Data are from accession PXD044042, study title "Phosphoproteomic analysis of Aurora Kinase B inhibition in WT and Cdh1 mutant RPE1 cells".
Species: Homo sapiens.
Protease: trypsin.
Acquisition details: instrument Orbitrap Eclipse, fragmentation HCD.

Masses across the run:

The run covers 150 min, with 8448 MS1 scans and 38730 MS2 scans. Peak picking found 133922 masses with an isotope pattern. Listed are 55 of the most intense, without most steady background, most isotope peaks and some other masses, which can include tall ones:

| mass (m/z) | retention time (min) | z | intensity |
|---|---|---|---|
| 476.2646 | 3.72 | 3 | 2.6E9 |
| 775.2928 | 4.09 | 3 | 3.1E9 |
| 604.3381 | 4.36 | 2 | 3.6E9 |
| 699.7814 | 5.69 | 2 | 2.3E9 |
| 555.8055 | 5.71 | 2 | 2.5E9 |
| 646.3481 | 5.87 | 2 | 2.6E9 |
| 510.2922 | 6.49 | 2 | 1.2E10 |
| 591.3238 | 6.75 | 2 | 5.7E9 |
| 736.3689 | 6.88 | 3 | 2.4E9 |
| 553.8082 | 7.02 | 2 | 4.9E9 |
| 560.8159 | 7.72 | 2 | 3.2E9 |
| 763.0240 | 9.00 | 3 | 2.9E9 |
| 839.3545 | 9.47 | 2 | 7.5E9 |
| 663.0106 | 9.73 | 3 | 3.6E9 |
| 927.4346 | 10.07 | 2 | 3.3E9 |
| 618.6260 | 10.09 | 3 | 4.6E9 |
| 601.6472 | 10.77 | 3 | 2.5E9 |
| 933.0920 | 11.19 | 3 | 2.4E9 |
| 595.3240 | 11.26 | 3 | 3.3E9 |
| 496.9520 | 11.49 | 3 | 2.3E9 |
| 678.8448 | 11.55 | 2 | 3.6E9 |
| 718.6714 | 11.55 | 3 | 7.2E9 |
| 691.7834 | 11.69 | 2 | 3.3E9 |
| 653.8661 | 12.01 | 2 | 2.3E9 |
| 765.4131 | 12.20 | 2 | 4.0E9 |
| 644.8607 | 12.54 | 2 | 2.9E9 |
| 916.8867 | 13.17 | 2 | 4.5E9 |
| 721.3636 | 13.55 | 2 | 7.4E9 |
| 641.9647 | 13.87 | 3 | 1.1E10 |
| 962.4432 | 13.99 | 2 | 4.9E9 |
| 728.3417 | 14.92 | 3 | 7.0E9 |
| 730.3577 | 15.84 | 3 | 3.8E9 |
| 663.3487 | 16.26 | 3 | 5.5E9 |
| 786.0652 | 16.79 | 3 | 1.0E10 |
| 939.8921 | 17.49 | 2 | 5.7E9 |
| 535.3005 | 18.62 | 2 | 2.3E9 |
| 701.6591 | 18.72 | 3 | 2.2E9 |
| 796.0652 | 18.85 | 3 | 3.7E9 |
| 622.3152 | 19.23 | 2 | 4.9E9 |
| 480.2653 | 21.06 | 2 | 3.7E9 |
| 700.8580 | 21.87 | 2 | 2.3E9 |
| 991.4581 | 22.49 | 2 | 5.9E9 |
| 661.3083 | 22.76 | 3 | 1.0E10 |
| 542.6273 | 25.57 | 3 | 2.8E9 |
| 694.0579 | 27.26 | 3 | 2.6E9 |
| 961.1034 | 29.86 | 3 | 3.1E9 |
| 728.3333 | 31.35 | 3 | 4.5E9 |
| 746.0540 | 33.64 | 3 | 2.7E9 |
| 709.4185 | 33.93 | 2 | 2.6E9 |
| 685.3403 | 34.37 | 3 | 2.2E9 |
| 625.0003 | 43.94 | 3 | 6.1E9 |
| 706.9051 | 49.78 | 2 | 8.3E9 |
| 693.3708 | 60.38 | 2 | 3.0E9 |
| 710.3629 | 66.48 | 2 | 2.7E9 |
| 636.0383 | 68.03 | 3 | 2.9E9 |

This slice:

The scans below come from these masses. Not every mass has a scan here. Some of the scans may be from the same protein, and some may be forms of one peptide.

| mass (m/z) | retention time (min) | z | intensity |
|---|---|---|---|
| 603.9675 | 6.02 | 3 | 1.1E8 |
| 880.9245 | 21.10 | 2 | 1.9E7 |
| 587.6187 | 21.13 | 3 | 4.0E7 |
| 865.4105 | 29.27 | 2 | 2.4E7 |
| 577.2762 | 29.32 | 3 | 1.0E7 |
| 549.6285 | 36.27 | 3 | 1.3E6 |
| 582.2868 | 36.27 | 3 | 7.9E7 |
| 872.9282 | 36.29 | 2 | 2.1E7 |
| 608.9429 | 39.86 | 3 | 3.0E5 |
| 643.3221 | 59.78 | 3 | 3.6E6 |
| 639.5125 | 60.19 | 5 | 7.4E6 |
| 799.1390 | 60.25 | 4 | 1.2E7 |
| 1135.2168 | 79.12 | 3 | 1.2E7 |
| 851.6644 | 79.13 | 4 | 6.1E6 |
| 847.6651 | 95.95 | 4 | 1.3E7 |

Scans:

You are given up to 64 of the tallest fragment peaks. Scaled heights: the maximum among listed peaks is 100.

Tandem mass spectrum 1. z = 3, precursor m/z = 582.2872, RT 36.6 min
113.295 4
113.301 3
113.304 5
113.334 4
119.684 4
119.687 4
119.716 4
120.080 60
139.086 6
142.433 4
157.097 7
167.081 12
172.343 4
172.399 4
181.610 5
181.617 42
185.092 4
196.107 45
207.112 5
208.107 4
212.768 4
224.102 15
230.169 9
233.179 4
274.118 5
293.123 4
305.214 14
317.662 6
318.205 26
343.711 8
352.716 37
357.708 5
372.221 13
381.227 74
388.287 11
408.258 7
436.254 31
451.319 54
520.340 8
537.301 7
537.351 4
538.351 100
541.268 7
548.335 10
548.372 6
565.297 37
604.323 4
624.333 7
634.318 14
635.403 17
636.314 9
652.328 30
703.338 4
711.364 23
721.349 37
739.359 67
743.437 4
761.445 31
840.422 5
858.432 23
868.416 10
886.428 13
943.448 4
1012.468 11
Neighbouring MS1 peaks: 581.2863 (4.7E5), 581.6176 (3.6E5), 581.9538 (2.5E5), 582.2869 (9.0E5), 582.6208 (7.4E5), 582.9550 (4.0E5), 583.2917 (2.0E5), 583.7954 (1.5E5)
Candidates, best first:
#1 [TMTpro]-MESSFGS[Phospho]PSK[TMTpro] | 0.99
Protein: Activating transcription factor 7-interacting protein 1 (ATF7IP, Q6VMQ6)
Interpreted peaks: y2 = 538.351 | y5-H3PO4 2+ = 381.227 | b4 = 739.359 | Imm-F = 120.080 | y1 = 451.319 | b2 = 565.297 | b4-H2O = 721.349 | y4-H3PO4 2+ = 352.716 | b1 = 436.254 | y5-H3PO4 = 761.445 | b3 = 652.328 | y3 2+ = 318.205 | a4 = 711.364 | a5 = 858.432 | y3 = 635.403 | b3-H2O = 634.318 | cleaved tag = 305.214 | b5 = 886.428 | int(PS-H2O) = 167.081 | b7-H3PO4 = 1012.468 | b5-H2O = 868.416 | y2-H2O = 520.340 | a2 = 537.301 | int(PS-CO) = 157.097 | a1 = 408.258 | a3 = 624.333 | b6 = 943.448 | int(PS) = 185.092

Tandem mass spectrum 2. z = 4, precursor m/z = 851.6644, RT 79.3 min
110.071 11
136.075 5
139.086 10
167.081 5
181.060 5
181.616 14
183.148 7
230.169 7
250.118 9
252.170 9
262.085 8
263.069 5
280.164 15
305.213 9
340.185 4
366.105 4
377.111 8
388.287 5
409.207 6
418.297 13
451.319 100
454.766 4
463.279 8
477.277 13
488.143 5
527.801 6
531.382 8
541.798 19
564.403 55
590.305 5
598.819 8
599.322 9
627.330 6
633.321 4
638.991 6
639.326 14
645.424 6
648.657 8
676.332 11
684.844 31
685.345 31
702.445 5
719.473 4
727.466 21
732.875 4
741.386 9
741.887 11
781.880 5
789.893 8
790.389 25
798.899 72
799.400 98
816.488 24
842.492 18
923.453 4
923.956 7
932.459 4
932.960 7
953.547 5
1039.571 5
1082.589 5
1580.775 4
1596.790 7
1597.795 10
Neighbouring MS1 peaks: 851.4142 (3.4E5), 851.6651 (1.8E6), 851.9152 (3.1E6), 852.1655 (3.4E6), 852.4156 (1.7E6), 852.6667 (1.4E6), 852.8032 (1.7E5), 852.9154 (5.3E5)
Candidates, best first:
#1 [TMTpro]-LLNGNHENGDLDPTS[Phospho]PLENM[Oxidation]DYIK[TMTpro] | 0.85
#2 [TMTpro]-LLNGNHENGDLDPT[Phospho]SPLENM[Oxidation]DYIK[TMTpro] | 0.10
Positional isomers that this scan does not fully resolve.
Protein: Activating transcription factor 7-interacting protein 1 (ATF7IP, Q6VMQ6)
Interpreted peaks (best match): y1 = 451.319 | b12 2+ M+1 = 799.400 | b12 2+ = 798.899 | y2 = 564.403 | b10 2+ M+1 = 685.345 | b10 2+ = 684.844 | b12-NH3 2+ = 790.389 | b5 = 816.488 | y3 = 727.466 | b7 2+ = 541.798 | y4 = 842.492 | b6 2+ = 477.277 | b1 = 418.297 | b10-NH3 2+ = 676.332 | Imm-H = 110.071 | b11 2+ M+1 = 741.887 | b12 M+1 = 1597.795 | b11 2+ = 741.386 | b8 2+ M+1 = 599.322 | cleaved tag = 305.213 | b8 2+ = 598.819 | b2 = 531.382 | b12-H2O 2+ = 789.893 | int(NM[Oxidation]D) = 377.111 | int(NM[Oxidation]) = 262.085 | b15-H3PO4 2+ M+1 = 932.960 | b12 = 1596.790 | b9 2+ = 627.330 | b3 = 645.424 | b7 = 1082.589 | b6 = 953.547 | int(M[Oxidation]D) = 263.069 | b4 = 702.445 | Imm-Y = 136.075 | y6-CH4SO = 1039.571 | b8-NH3 2+ = 590.305 | int(PLE) = 340.185 | b15-H3PO4 2+ = 932.459 | int(PTS[Phospho]) = 366.105 | b11-NH3 2+ = 732.875

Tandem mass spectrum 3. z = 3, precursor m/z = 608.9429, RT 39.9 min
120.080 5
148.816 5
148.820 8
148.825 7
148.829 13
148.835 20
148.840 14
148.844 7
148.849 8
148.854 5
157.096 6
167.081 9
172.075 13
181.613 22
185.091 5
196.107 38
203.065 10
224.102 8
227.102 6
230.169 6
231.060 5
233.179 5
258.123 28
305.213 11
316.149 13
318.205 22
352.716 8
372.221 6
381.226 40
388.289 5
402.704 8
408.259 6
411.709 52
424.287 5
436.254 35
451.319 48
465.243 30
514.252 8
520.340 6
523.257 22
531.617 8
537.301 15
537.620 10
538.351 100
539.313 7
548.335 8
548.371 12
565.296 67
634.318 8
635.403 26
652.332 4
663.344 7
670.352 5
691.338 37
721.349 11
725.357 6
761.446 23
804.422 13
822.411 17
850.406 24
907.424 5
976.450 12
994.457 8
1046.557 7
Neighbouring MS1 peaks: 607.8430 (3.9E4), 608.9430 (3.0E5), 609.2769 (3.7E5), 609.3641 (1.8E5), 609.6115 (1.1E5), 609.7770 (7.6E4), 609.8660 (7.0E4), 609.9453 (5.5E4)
Relative to scan 1, the neutral mass is about 79.97 Da heavier. Shared peaks include scan 1's b1, b2, b3, y1, y2, y3 and y3 2+.
Candidates, best first:
#1 [TMTpro]-MESS[Phospho]FGS[Phospho]PSK[TMTpro] | 0.90
#2 [TMTpro]-MES[Phospho]SFGS[Phospho]PSK[TMTpro] | 0.10
Positional isomers that this scan does not fully resolve.
Protein: Activating transcription factor 7-interacting protein 1 (ATF7IP, Q6VMQ6)
Interpreted peaks (best match): y2 = 538.351 | b2 = 565.296 | y1 = 451.319 | y5-H3PO4 2+ = 381.226 | b1 = 436.254 | y3 = 635.403 | y5-H3PO4 = 761.446 | y3 2+ = 318.205 | a2 = 537.301 | cleaved tag = 305.213 | b4-H3PO4 = 721.349 | int(PS-H2O) = 167.081 | y4-H3PO4 2+ = 352.716 | b3-H2O = 634.318 | y2-H2O = 520.340 | int(PS-CO) = 157.096 | a1 = 408.259 | Imm-F = 120.080 | int(PS) = 185.091 | b3 = 652.332

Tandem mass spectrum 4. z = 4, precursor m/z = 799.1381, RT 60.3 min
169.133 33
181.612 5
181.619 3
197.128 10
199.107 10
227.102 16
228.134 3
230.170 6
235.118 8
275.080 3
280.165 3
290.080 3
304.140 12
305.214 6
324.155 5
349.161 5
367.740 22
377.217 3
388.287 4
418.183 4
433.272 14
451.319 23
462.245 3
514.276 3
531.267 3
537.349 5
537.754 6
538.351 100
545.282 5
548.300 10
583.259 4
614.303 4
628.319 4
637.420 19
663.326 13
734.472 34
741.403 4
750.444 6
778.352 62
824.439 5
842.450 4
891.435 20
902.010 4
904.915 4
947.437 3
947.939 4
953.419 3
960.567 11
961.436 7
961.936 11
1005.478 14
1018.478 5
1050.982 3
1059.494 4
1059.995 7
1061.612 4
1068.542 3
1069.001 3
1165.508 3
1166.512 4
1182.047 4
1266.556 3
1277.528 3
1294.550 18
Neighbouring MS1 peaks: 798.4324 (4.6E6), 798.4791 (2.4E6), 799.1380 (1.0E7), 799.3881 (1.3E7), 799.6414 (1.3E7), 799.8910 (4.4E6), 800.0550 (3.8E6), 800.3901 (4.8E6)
Candidates, best first:
#1 [TMTpro]-QDDDLNC[Carbamidomethyl]EPLS[Phospho]PHNITPEPVSK[TMTpro] | 0.98
Protein: Activating transcription factor 7-interacting protein 1 (ATF7IP, Q6VMQ6)
Interpreted peaks: y2 = 538.351 | b4 = 778.352 | y4 = 734.472 | int(PV-CO) = 169.133 | y1 = 451.319 | y4 2+ = 367.740 | b5 = 891.435 | y3 = 637.420 | b8 = 1294.550 | int(EP) = 227.102 | b1 = 433.272 | b6 = 1005.478 | b3 = 663.326 | y6 = 960.567 | b14-H3PO4 2+ M+1 = 961.936 | b2 = 548.300 | int(TP) = 199.107 | int(PV) = 197.128 | int(PH) = 235.118 | b14-H3PO4 2+ = 961.436 | cleaved tag = 305.214 | int(PHN) = 349.161 | int(PEP) = 324.155 | b7 M+1 = 1166.512 | y7 = 1061.612 | b8-NH3 = 1277.528 | int(NC[Carbamidomethyl]) = 275.080 | int(PHNI) = 462.245 | b7 = 1165.508 | int(LN) = 228.134 | b2-NH3 = 531.267 | int(C[Carbamidomethyl]E) = 290.080 | a8 = 1266.556

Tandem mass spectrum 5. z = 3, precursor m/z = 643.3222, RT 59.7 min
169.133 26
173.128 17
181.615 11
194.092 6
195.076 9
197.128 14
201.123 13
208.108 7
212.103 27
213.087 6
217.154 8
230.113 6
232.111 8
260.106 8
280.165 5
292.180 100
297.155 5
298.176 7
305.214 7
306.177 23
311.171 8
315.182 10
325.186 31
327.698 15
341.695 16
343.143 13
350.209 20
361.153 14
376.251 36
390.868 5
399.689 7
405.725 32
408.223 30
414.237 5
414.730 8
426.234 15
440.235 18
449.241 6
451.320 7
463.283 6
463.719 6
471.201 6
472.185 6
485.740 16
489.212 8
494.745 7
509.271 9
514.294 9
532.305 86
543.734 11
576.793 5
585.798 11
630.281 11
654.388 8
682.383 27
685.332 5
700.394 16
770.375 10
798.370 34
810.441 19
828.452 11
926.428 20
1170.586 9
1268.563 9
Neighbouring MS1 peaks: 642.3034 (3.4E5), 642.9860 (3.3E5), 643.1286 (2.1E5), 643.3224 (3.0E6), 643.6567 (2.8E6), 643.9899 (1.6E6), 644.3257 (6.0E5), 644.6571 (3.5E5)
Candidates, best first:
#1 [TMTpro]-ASS[Phospho]PAQC[Carbamidomethyl]VTPVQTVV | 0.90
Protein: Phosphatidylinositol-3,5-bisphosphate 3-phosphatase MTMR2 (MTMR2, Q13614)
Interpreted peaks: b3-H3PO4 = 532.305 | b1 = 376.251 | b5 = 798.370 | int(PVQ) = 325.186 | b6 = 926.428 | b5-H3PO4 = 700.394 | int(TPVQ) = 426.234 | int(C[Carbamidomethyl]VT) = 361.153 | int(C[Carbamidomethyl]VT-H2O) = 343.143 | b3 = 630.281 | b6-H3PO4 = 828.452 | a5 = 770.375 | b9-H2O = 1268.563 | y2 = 217.154 | int(QC[Carbamidomethyl]VT) = 489.212 | cleaved tag = 305.214 | int(VTP) = 298.176 | b2 = 463.283 | int(PAQ) = 297.155 | int(VTP-H2O) = 280.165

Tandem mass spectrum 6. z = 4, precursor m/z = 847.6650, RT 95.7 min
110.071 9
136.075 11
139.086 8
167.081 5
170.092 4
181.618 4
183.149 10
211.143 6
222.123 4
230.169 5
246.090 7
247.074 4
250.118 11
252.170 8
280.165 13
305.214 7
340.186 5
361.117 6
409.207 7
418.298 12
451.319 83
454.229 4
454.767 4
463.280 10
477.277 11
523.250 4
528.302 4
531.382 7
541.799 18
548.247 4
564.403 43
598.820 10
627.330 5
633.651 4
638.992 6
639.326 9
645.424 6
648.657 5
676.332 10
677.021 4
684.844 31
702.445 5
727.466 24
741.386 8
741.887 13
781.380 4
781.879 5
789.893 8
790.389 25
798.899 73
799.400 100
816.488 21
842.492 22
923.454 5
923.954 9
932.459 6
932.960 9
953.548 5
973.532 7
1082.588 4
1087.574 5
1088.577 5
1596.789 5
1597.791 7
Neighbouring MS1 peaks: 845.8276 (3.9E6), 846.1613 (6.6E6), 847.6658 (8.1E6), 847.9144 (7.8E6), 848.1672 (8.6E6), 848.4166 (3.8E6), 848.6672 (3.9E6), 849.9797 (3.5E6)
Relative to scan 2, this peptide measures about 16.00 Da lighter. Shared peaks include scan 2's b10 2+, b11 2+, b12, b12 2+, y1, y2, y3 and y4.
Candidates, best first:
#1 [TMTpro]-LLNGNHENGDLDPTS[Phospho]PLENMDYIK[TMTpro] | 0.90
#2 [TMTpro]-LLNGNHENGDLDPT[Phospho]SPLENMDYIK[TMTpro] | 0.10
Positional isomers that this scan does not fully resolve.
Protein: Activating transcription factor 7-interacting protein 1 (ATF7IP, Q6VMQ6)
Interpreted peaks (best match): b12 2+ M+1 = 799.400 | y1 = 451.319 | b12 2+ = 798.899 | y2 = 564.403 | b10 2+ = 684.844 | b12-NH3 2+ = 790.389 | y3 = 727.466 | y4 = 842.492 | b5 = 816.488 | b7 2+ = 541.799 | b11 2+ M+1 = 741.887 | b1 = 418.298 | Imm-Y = 136.075 | b6 2+ = 477.277 | b10-NH3 2+ = 676.332 | int(PL-CO) = 183.149 | b8 2+ = 598.820 | Imm-H = 110.071 | b15-H3PO4 2+ M+1 = 932.960 | b11 2+ = 741.386 | b12-H2O 2+ = 789.893 | cleaved tag = 305.214 | b2 = 531.382 | int(NM) = 246.090 | b12 M+1 = 1597.791 | y5 = 973.532 | b15-H3PO4 2+ = 932.459 | b3 = 645.424 | int(PL) = 211.143 | int(NMD) = 361.117 | b6 = 953.548 | int(PLE) = 340.186 | b4 = 702.445 | y6 M+1 = 1088.577 | y6 = 1087.574 | b9 2+ = 627.330 | b12 = 1596.789 | int(PLEN) = 454.229 | int(MD) = 247.074 | b7 = 1082.588

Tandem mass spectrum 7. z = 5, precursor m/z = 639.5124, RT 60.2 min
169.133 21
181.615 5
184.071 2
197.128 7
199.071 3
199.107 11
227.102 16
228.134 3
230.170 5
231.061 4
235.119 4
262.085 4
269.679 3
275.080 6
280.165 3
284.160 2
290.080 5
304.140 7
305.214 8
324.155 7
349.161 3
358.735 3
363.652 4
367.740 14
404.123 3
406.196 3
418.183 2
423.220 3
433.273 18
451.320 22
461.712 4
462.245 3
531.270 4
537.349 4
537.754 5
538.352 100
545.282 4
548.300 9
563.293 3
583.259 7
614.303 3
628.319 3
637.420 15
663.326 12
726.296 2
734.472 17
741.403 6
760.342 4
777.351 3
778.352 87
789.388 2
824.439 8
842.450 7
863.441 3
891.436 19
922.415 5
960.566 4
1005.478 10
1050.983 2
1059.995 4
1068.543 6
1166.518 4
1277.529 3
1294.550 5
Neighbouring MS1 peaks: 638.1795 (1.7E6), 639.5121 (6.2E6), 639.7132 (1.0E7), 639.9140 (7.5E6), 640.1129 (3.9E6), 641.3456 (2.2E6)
The same neutral mass as scan 4, at another charge and at about the same time. Shared peaks include scan 4's b6, b8, y1, y2, y3, y4, y4 2+ and y6.
Candidates, best first:
#1 [TMTpro]-QDDDLNC[Carbamidomethyl]EPLS[Phospho]PHNITPEPVSK[TMTpro] | 0.60
#2 [TMTpro]-QDDDLNC[Carbamidomethyl]EPLSPHNIT[Phospho]PEPVSK[TMTpro] | 0.40
Positional isomers that this scan does not fully resolve.
Protein: Activating transcription factor 7-interacting protein 1 (ATF7IP, Q6VMQ6)
Interpreted peaks (best match): y2 = 538.352 | b4 = 778.352 | y1 = 451.320 | int(PV-CO) = 169.133 | b5 = 891.436 | b1 = 433.273 | y4 = 734.472 | int(EP) = 227.102 | y3 = 637.420 | y4 2+ = 367.740 | b3 = 663.326 | int(TP) = 199.107 | b6 = 1005.478 | b2 = 548.300 | cleaved tag = 305.214 | int(PV) = 197.128 | int(PEP) = 324.155 | int(NC[Carbamidomethyl]) = 275.080 | int(C[Carbamidomethyl]E) = 290.080 | b8 = 1294.550 | int(PH) = 235.119 | int(C[Carbamidomethyl]E-CO) = 262.085 | int(DD) = 231.061 | b2-NH3 = 531.270 | b4-H2O = 760.342 | y6 = 960.566 | int(NC[Carbamidomethyl]E) = 404.123 | y2 2+ = 269.679 | int(PEPV) = 423.220 | a5 = 863.441 | b8-NH3 = 1277.529 | int(PHN) = 349.161 | y4-H2O 2+ = 358.735 | int(PHNI) = 462.245 | int(PHNIT) = 563.293 | int(LN) = 228.134 | int(PLS[Phospho]PHN) = 726.296 | int(PVS) = 284.160

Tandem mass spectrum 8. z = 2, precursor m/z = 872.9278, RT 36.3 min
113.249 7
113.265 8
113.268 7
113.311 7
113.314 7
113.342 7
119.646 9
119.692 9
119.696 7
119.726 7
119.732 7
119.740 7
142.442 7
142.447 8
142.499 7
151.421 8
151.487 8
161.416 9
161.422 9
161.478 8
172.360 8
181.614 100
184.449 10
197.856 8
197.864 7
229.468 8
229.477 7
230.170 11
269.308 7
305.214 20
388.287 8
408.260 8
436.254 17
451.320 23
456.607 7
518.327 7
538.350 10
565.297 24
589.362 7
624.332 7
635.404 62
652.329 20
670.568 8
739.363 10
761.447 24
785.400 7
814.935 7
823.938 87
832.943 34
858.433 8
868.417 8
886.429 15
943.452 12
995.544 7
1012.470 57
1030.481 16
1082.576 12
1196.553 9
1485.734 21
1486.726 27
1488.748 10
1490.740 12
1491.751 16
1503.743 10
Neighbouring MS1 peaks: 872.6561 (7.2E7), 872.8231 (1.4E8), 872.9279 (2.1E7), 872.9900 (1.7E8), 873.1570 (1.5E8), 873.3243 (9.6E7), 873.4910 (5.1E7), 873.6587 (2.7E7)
Same neutral mass as scan 1, at another charge and at about the same time. Shared peaks include that scan's b2, b3, b4, b5, b6, y1, y2 and y3.
Candidates, best first:
#1 [TMTpro]-MESSFGS[Phospho]PSK[TMTpro] | 0.99
Protein: Activating transcription factor 7-interacting protein 1 (ATF7IP, Q6VMQ6)
Interpreted peaks: precursor-H3PO4 2+ = 823.938 | y3 = 635.404 | b7-H3PO4 = 1012.470 | y5-H3PO4 = 761.447 | b2 = 565.297 | y1 = 451.320 | b3 = 652.329 | cleaved tag = 305.214 | b1 = 436.254 | b5 = 886.429 | y8-H3PO4 = 1082.576 | b6 = 943.452 | b4 = 739.363 | y2 = 538.350 | b9-H3PO4 = 1196.553 | b5-H2O = 868.417 | a1 = 408.260 | a5 = 858.433 | a3 = 624.332 | y7-H3PO4 = 995.544

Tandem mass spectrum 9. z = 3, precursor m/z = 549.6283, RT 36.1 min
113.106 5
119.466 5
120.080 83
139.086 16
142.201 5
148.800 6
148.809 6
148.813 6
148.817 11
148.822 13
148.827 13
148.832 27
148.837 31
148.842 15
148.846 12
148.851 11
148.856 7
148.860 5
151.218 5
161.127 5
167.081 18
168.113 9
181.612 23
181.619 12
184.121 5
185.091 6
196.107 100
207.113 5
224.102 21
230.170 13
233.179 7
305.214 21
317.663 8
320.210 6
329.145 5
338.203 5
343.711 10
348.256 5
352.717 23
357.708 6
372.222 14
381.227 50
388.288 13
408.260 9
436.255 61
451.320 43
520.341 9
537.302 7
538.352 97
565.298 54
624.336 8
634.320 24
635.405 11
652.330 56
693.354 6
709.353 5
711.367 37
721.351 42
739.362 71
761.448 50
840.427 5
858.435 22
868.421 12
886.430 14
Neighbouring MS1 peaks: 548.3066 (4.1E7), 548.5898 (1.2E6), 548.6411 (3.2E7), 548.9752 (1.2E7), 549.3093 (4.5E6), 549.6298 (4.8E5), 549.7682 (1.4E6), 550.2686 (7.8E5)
Relative to scan 1, the neutral mass is about 97.98 Da lighter. Shared peaks include that scan's b1, b2, b3, b4, b5, y1, y2 and y3.
Candidates, best first:
#1 [TMTpro]-MESSFGS[Dehydrated]PSK[TMTpro] | 0.90
Protein: Activating transcription factor 7-interacting protein 1 (ATF7IP, Q6VMQ6)
Interpreted peaks: y2 = 538.352 | Imm-F = 120.080 | b4 = 739.362 | b1 = 436.255 | b3 = 652.330 | b2 = 565.298 | y5 = 761.448 | y5 2+ = 381.227 | y1 = 451.320 | b4-H2O = 721.351 | a4 = 711.367 | b3-H2O = 634.320 | y4 2+ = 352.717 | a5 = 858.435 | int(GS[Dehydrated]P) = 224.102 | cleaved tag = 305.214 | int(S[Dehydrated]P) = 167.081 | int(S[Dehydrated]P-CO) = 139.086 | y5-H2O 2+ = 372.222 | b5 = 886.430 | b5-H2O = 868.421 | y3 = 635.405 | y4-H2O 2+ = 343.711 | y2-H2O = 520.341 | a1 = 408.260 | a3 = 624.336 | a2 = 537.302 | int(PS) = 185.091

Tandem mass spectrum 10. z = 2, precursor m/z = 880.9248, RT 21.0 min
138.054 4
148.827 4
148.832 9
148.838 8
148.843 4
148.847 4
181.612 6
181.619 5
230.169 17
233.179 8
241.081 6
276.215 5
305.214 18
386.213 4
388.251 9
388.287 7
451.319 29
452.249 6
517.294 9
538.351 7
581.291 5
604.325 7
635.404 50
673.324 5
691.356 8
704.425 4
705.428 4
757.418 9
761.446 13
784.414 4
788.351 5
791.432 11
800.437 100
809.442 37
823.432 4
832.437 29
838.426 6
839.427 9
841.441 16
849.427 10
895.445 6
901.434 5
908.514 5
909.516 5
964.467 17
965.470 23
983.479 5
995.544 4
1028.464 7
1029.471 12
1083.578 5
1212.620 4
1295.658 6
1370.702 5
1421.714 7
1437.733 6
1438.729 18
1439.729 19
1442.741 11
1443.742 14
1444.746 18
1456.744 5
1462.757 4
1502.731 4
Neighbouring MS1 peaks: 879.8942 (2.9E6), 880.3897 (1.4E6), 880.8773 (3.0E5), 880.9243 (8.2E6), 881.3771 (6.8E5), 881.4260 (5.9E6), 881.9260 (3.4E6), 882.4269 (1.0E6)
Relative to scan 8, the neutral mass is about 15.99 Da heavier. The peaks in common include that scan's y1, y2 and y3. Moved by the same mass: that scan's b1 to 452.249, b2 to 581.291.
Candidates, best first:
#1 [TMTpro]-M[Oxidation]ESSFGS[Phospho]PSK[TMTpro] | 0.99
Protein: Activating transcription factor 7-interacting protein 1 (ATF7IP, Q6VMQ6)
Interpreted peaks: y3 = 635.404 | y1 = 451.319 | cleaved tag = 305.214 | y5-H3PO4 = 761.446 | b2-CH4SO = 517.294 | b4-CH4SO = 691.356 | b7-H3PO4 = 1028.464 | b3-CH4SO = 604.325 | y2 = 538.351 | b1 = 452.249 | b5-CH4SO = 838.426 | b6-CH4SO = 895.445 | y6-H3PO4 M+1 = 909.516 | b2 = 581.291 | y6-H3PO4 = 908.514 | y4-H3PO4 = 704.425 | y7-H3PO4 = 995.544

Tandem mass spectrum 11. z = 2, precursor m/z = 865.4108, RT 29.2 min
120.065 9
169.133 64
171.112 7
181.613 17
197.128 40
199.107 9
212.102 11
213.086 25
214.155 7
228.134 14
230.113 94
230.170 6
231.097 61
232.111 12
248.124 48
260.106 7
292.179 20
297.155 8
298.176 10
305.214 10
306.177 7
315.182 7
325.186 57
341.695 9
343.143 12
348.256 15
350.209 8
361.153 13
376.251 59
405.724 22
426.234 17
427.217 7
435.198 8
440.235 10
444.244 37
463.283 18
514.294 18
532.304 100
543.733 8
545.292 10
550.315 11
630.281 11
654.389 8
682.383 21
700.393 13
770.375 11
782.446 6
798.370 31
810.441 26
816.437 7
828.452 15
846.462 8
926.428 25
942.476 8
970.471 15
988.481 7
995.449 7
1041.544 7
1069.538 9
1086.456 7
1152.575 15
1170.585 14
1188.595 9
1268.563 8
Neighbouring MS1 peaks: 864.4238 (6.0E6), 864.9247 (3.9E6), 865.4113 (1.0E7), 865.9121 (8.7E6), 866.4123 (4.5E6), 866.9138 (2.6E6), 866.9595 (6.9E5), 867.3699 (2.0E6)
Relative to scan 5, the neutral mass is about 198.14 Da lighter. Shared peaks include that scan's b1, b2, b3, b5 and b6.
Candidates, best first:
#1 [TMTpro]-ASS[Phospho]PAQC[Carbamidomethyl]VTPVQT | 0.99
Protein: Phosphatidylinositol-3,5-bisphosphate 3-phosphatase MTMR2 (MTMR2, Q13614)
Interpreted peaks: b3-H3PO4 = 532.304 | y2-H2O = 230.113 | int(PV-CO) = 169.133 | y2-NH3 = 231.097 | b1 = 376.251 | int(PVQ) = 325.186 | y2 = 248.124 | int(PV) = 197.128 | y4 = 444.244 | b5 = 798.370 | b6 = 926.428 | b2 = 463.283 | y4-H2O = 426.234 | b6-H3PO4 = 828.452 | a1 = 348.256 | int(VQ) = 228.134 | b5-H3PO4 = 700.393 | int(C[Carbamidomethyl]VT) = 361.153 | int(C[Carbamidomethyl]VT-H2O) = 343.143 | int(C[Carbamidomethyl]V-CO) = 232.111 | b3 = 630.281 | a5 = 770.375 | y5 = 545.292 | int(VTP) = 298.176 | cleaved tag = 305.214 | int(TP) = 199.107 | b9-H3PO4 = 1188.595 | y1 = 120.065 | int(PAQ) = 297.155 | b9-H2O = 1268.563 | int(TP-CO) = 171.112 | b7 = 1086.456 | int(C[Carbamidomethyl]V) = 260.106 | b7-H3PO4 = 988.481 | y4-NH3 = 427.217

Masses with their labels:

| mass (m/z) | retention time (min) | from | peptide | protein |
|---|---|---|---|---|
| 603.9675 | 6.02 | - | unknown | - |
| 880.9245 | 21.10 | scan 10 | [TMTpro]-M[Oxidation]ESSFGS[Phospho]PSK[TMTpro] | ATF7IP |
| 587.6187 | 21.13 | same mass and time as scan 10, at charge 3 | [TMTpro]-M[Oxidation]ESSFGS[Phospho]PSK[TMTpro] | ATF7IP |
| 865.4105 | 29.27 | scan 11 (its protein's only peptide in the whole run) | [TMTpro]-ASS[Phospho]PAQC[Carbamidomethyl]VTPVQT | MTMR2 (rests on one peptide) |
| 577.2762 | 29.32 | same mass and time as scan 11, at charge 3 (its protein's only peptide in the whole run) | [TMTpro]-ASS[Phospho]PAQC[Carbamidomethyl]VTPVQT | MTMR2 (rests on one peptide) |
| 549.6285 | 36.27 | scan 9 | [TMTpro]-MESSFGS[Dehydrated]PSK[TMTpro] | ATF7IP |
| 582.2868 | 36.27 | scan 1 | [TMTpro]-MESSFGS[Phospho]PSK[TMTpro] | ATF7IP |
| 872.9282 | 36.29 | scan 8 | [TMTpro]-MESSFGS[Phospho]PSK[TMTpro] | ATF7IP |
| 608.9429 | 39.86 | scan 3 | [TMTpro]-MESS[Phospho]FGS[Phospho]PSK[TMTpro] (site uncertain) | ATF7IP |
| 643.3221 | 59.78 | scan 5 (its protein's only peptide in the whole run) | [TMTpro]-ASS[Phospho]PAQC[Carbamidomethyl]VTPVQTVV | MTMR2 (rests on one peptide) |
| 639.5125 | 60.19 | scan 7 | [TMTpro]-QDDDLNC[Carbamidomethyl]EPLS[Phospho]PHNITPEPVSK[TMTpro] (site uncertain) | ATF7IP |
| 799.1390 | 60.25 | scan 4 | [TMTpro]-QDDDLNC[Carbamidomethyl]EPLS[Phospho]PHNITPEPVSK[TMTpro] | ATF7IP |
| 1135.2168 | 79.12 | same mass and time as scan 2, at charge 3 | [TMTpro]-LLNGNHENGDLDPTS[Phospho]PLENM[Oxidation]DYIK[TMTpro] (site uncertain) | ATF7IP |
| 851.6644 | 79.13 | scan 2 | [TMTpro]-LLNGNHENGDLDPTS[Phospho]PLENM[Oxidation]DYIK[TMTpro] (site uncertain) | ATF7IP |
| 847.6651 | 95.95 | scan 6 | [TMTpro]-LLNGNHENGDLDPTS[Phospho]PLENMDYIK[TMTpro] (site uncertain) | ATF7IP |

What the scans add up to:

- Scans 1, 2, 3, 4, 6, 7, 8, 9 and 10: 3 peptides of Activating transcription factor 7-interacting protein 1 (ATF7IP, Q6VMQ6). These scans cover residues 43-66, 103-124 and 471-480 of its 1270 residues.
- Scans 5 and 11: 2 peptides of Phosphatidylinositol-3,5-bisphosphate 3-phosphatase MTMR2 (MTMR2, Q13614). These scans cover residues 629-643 of its 643 residues.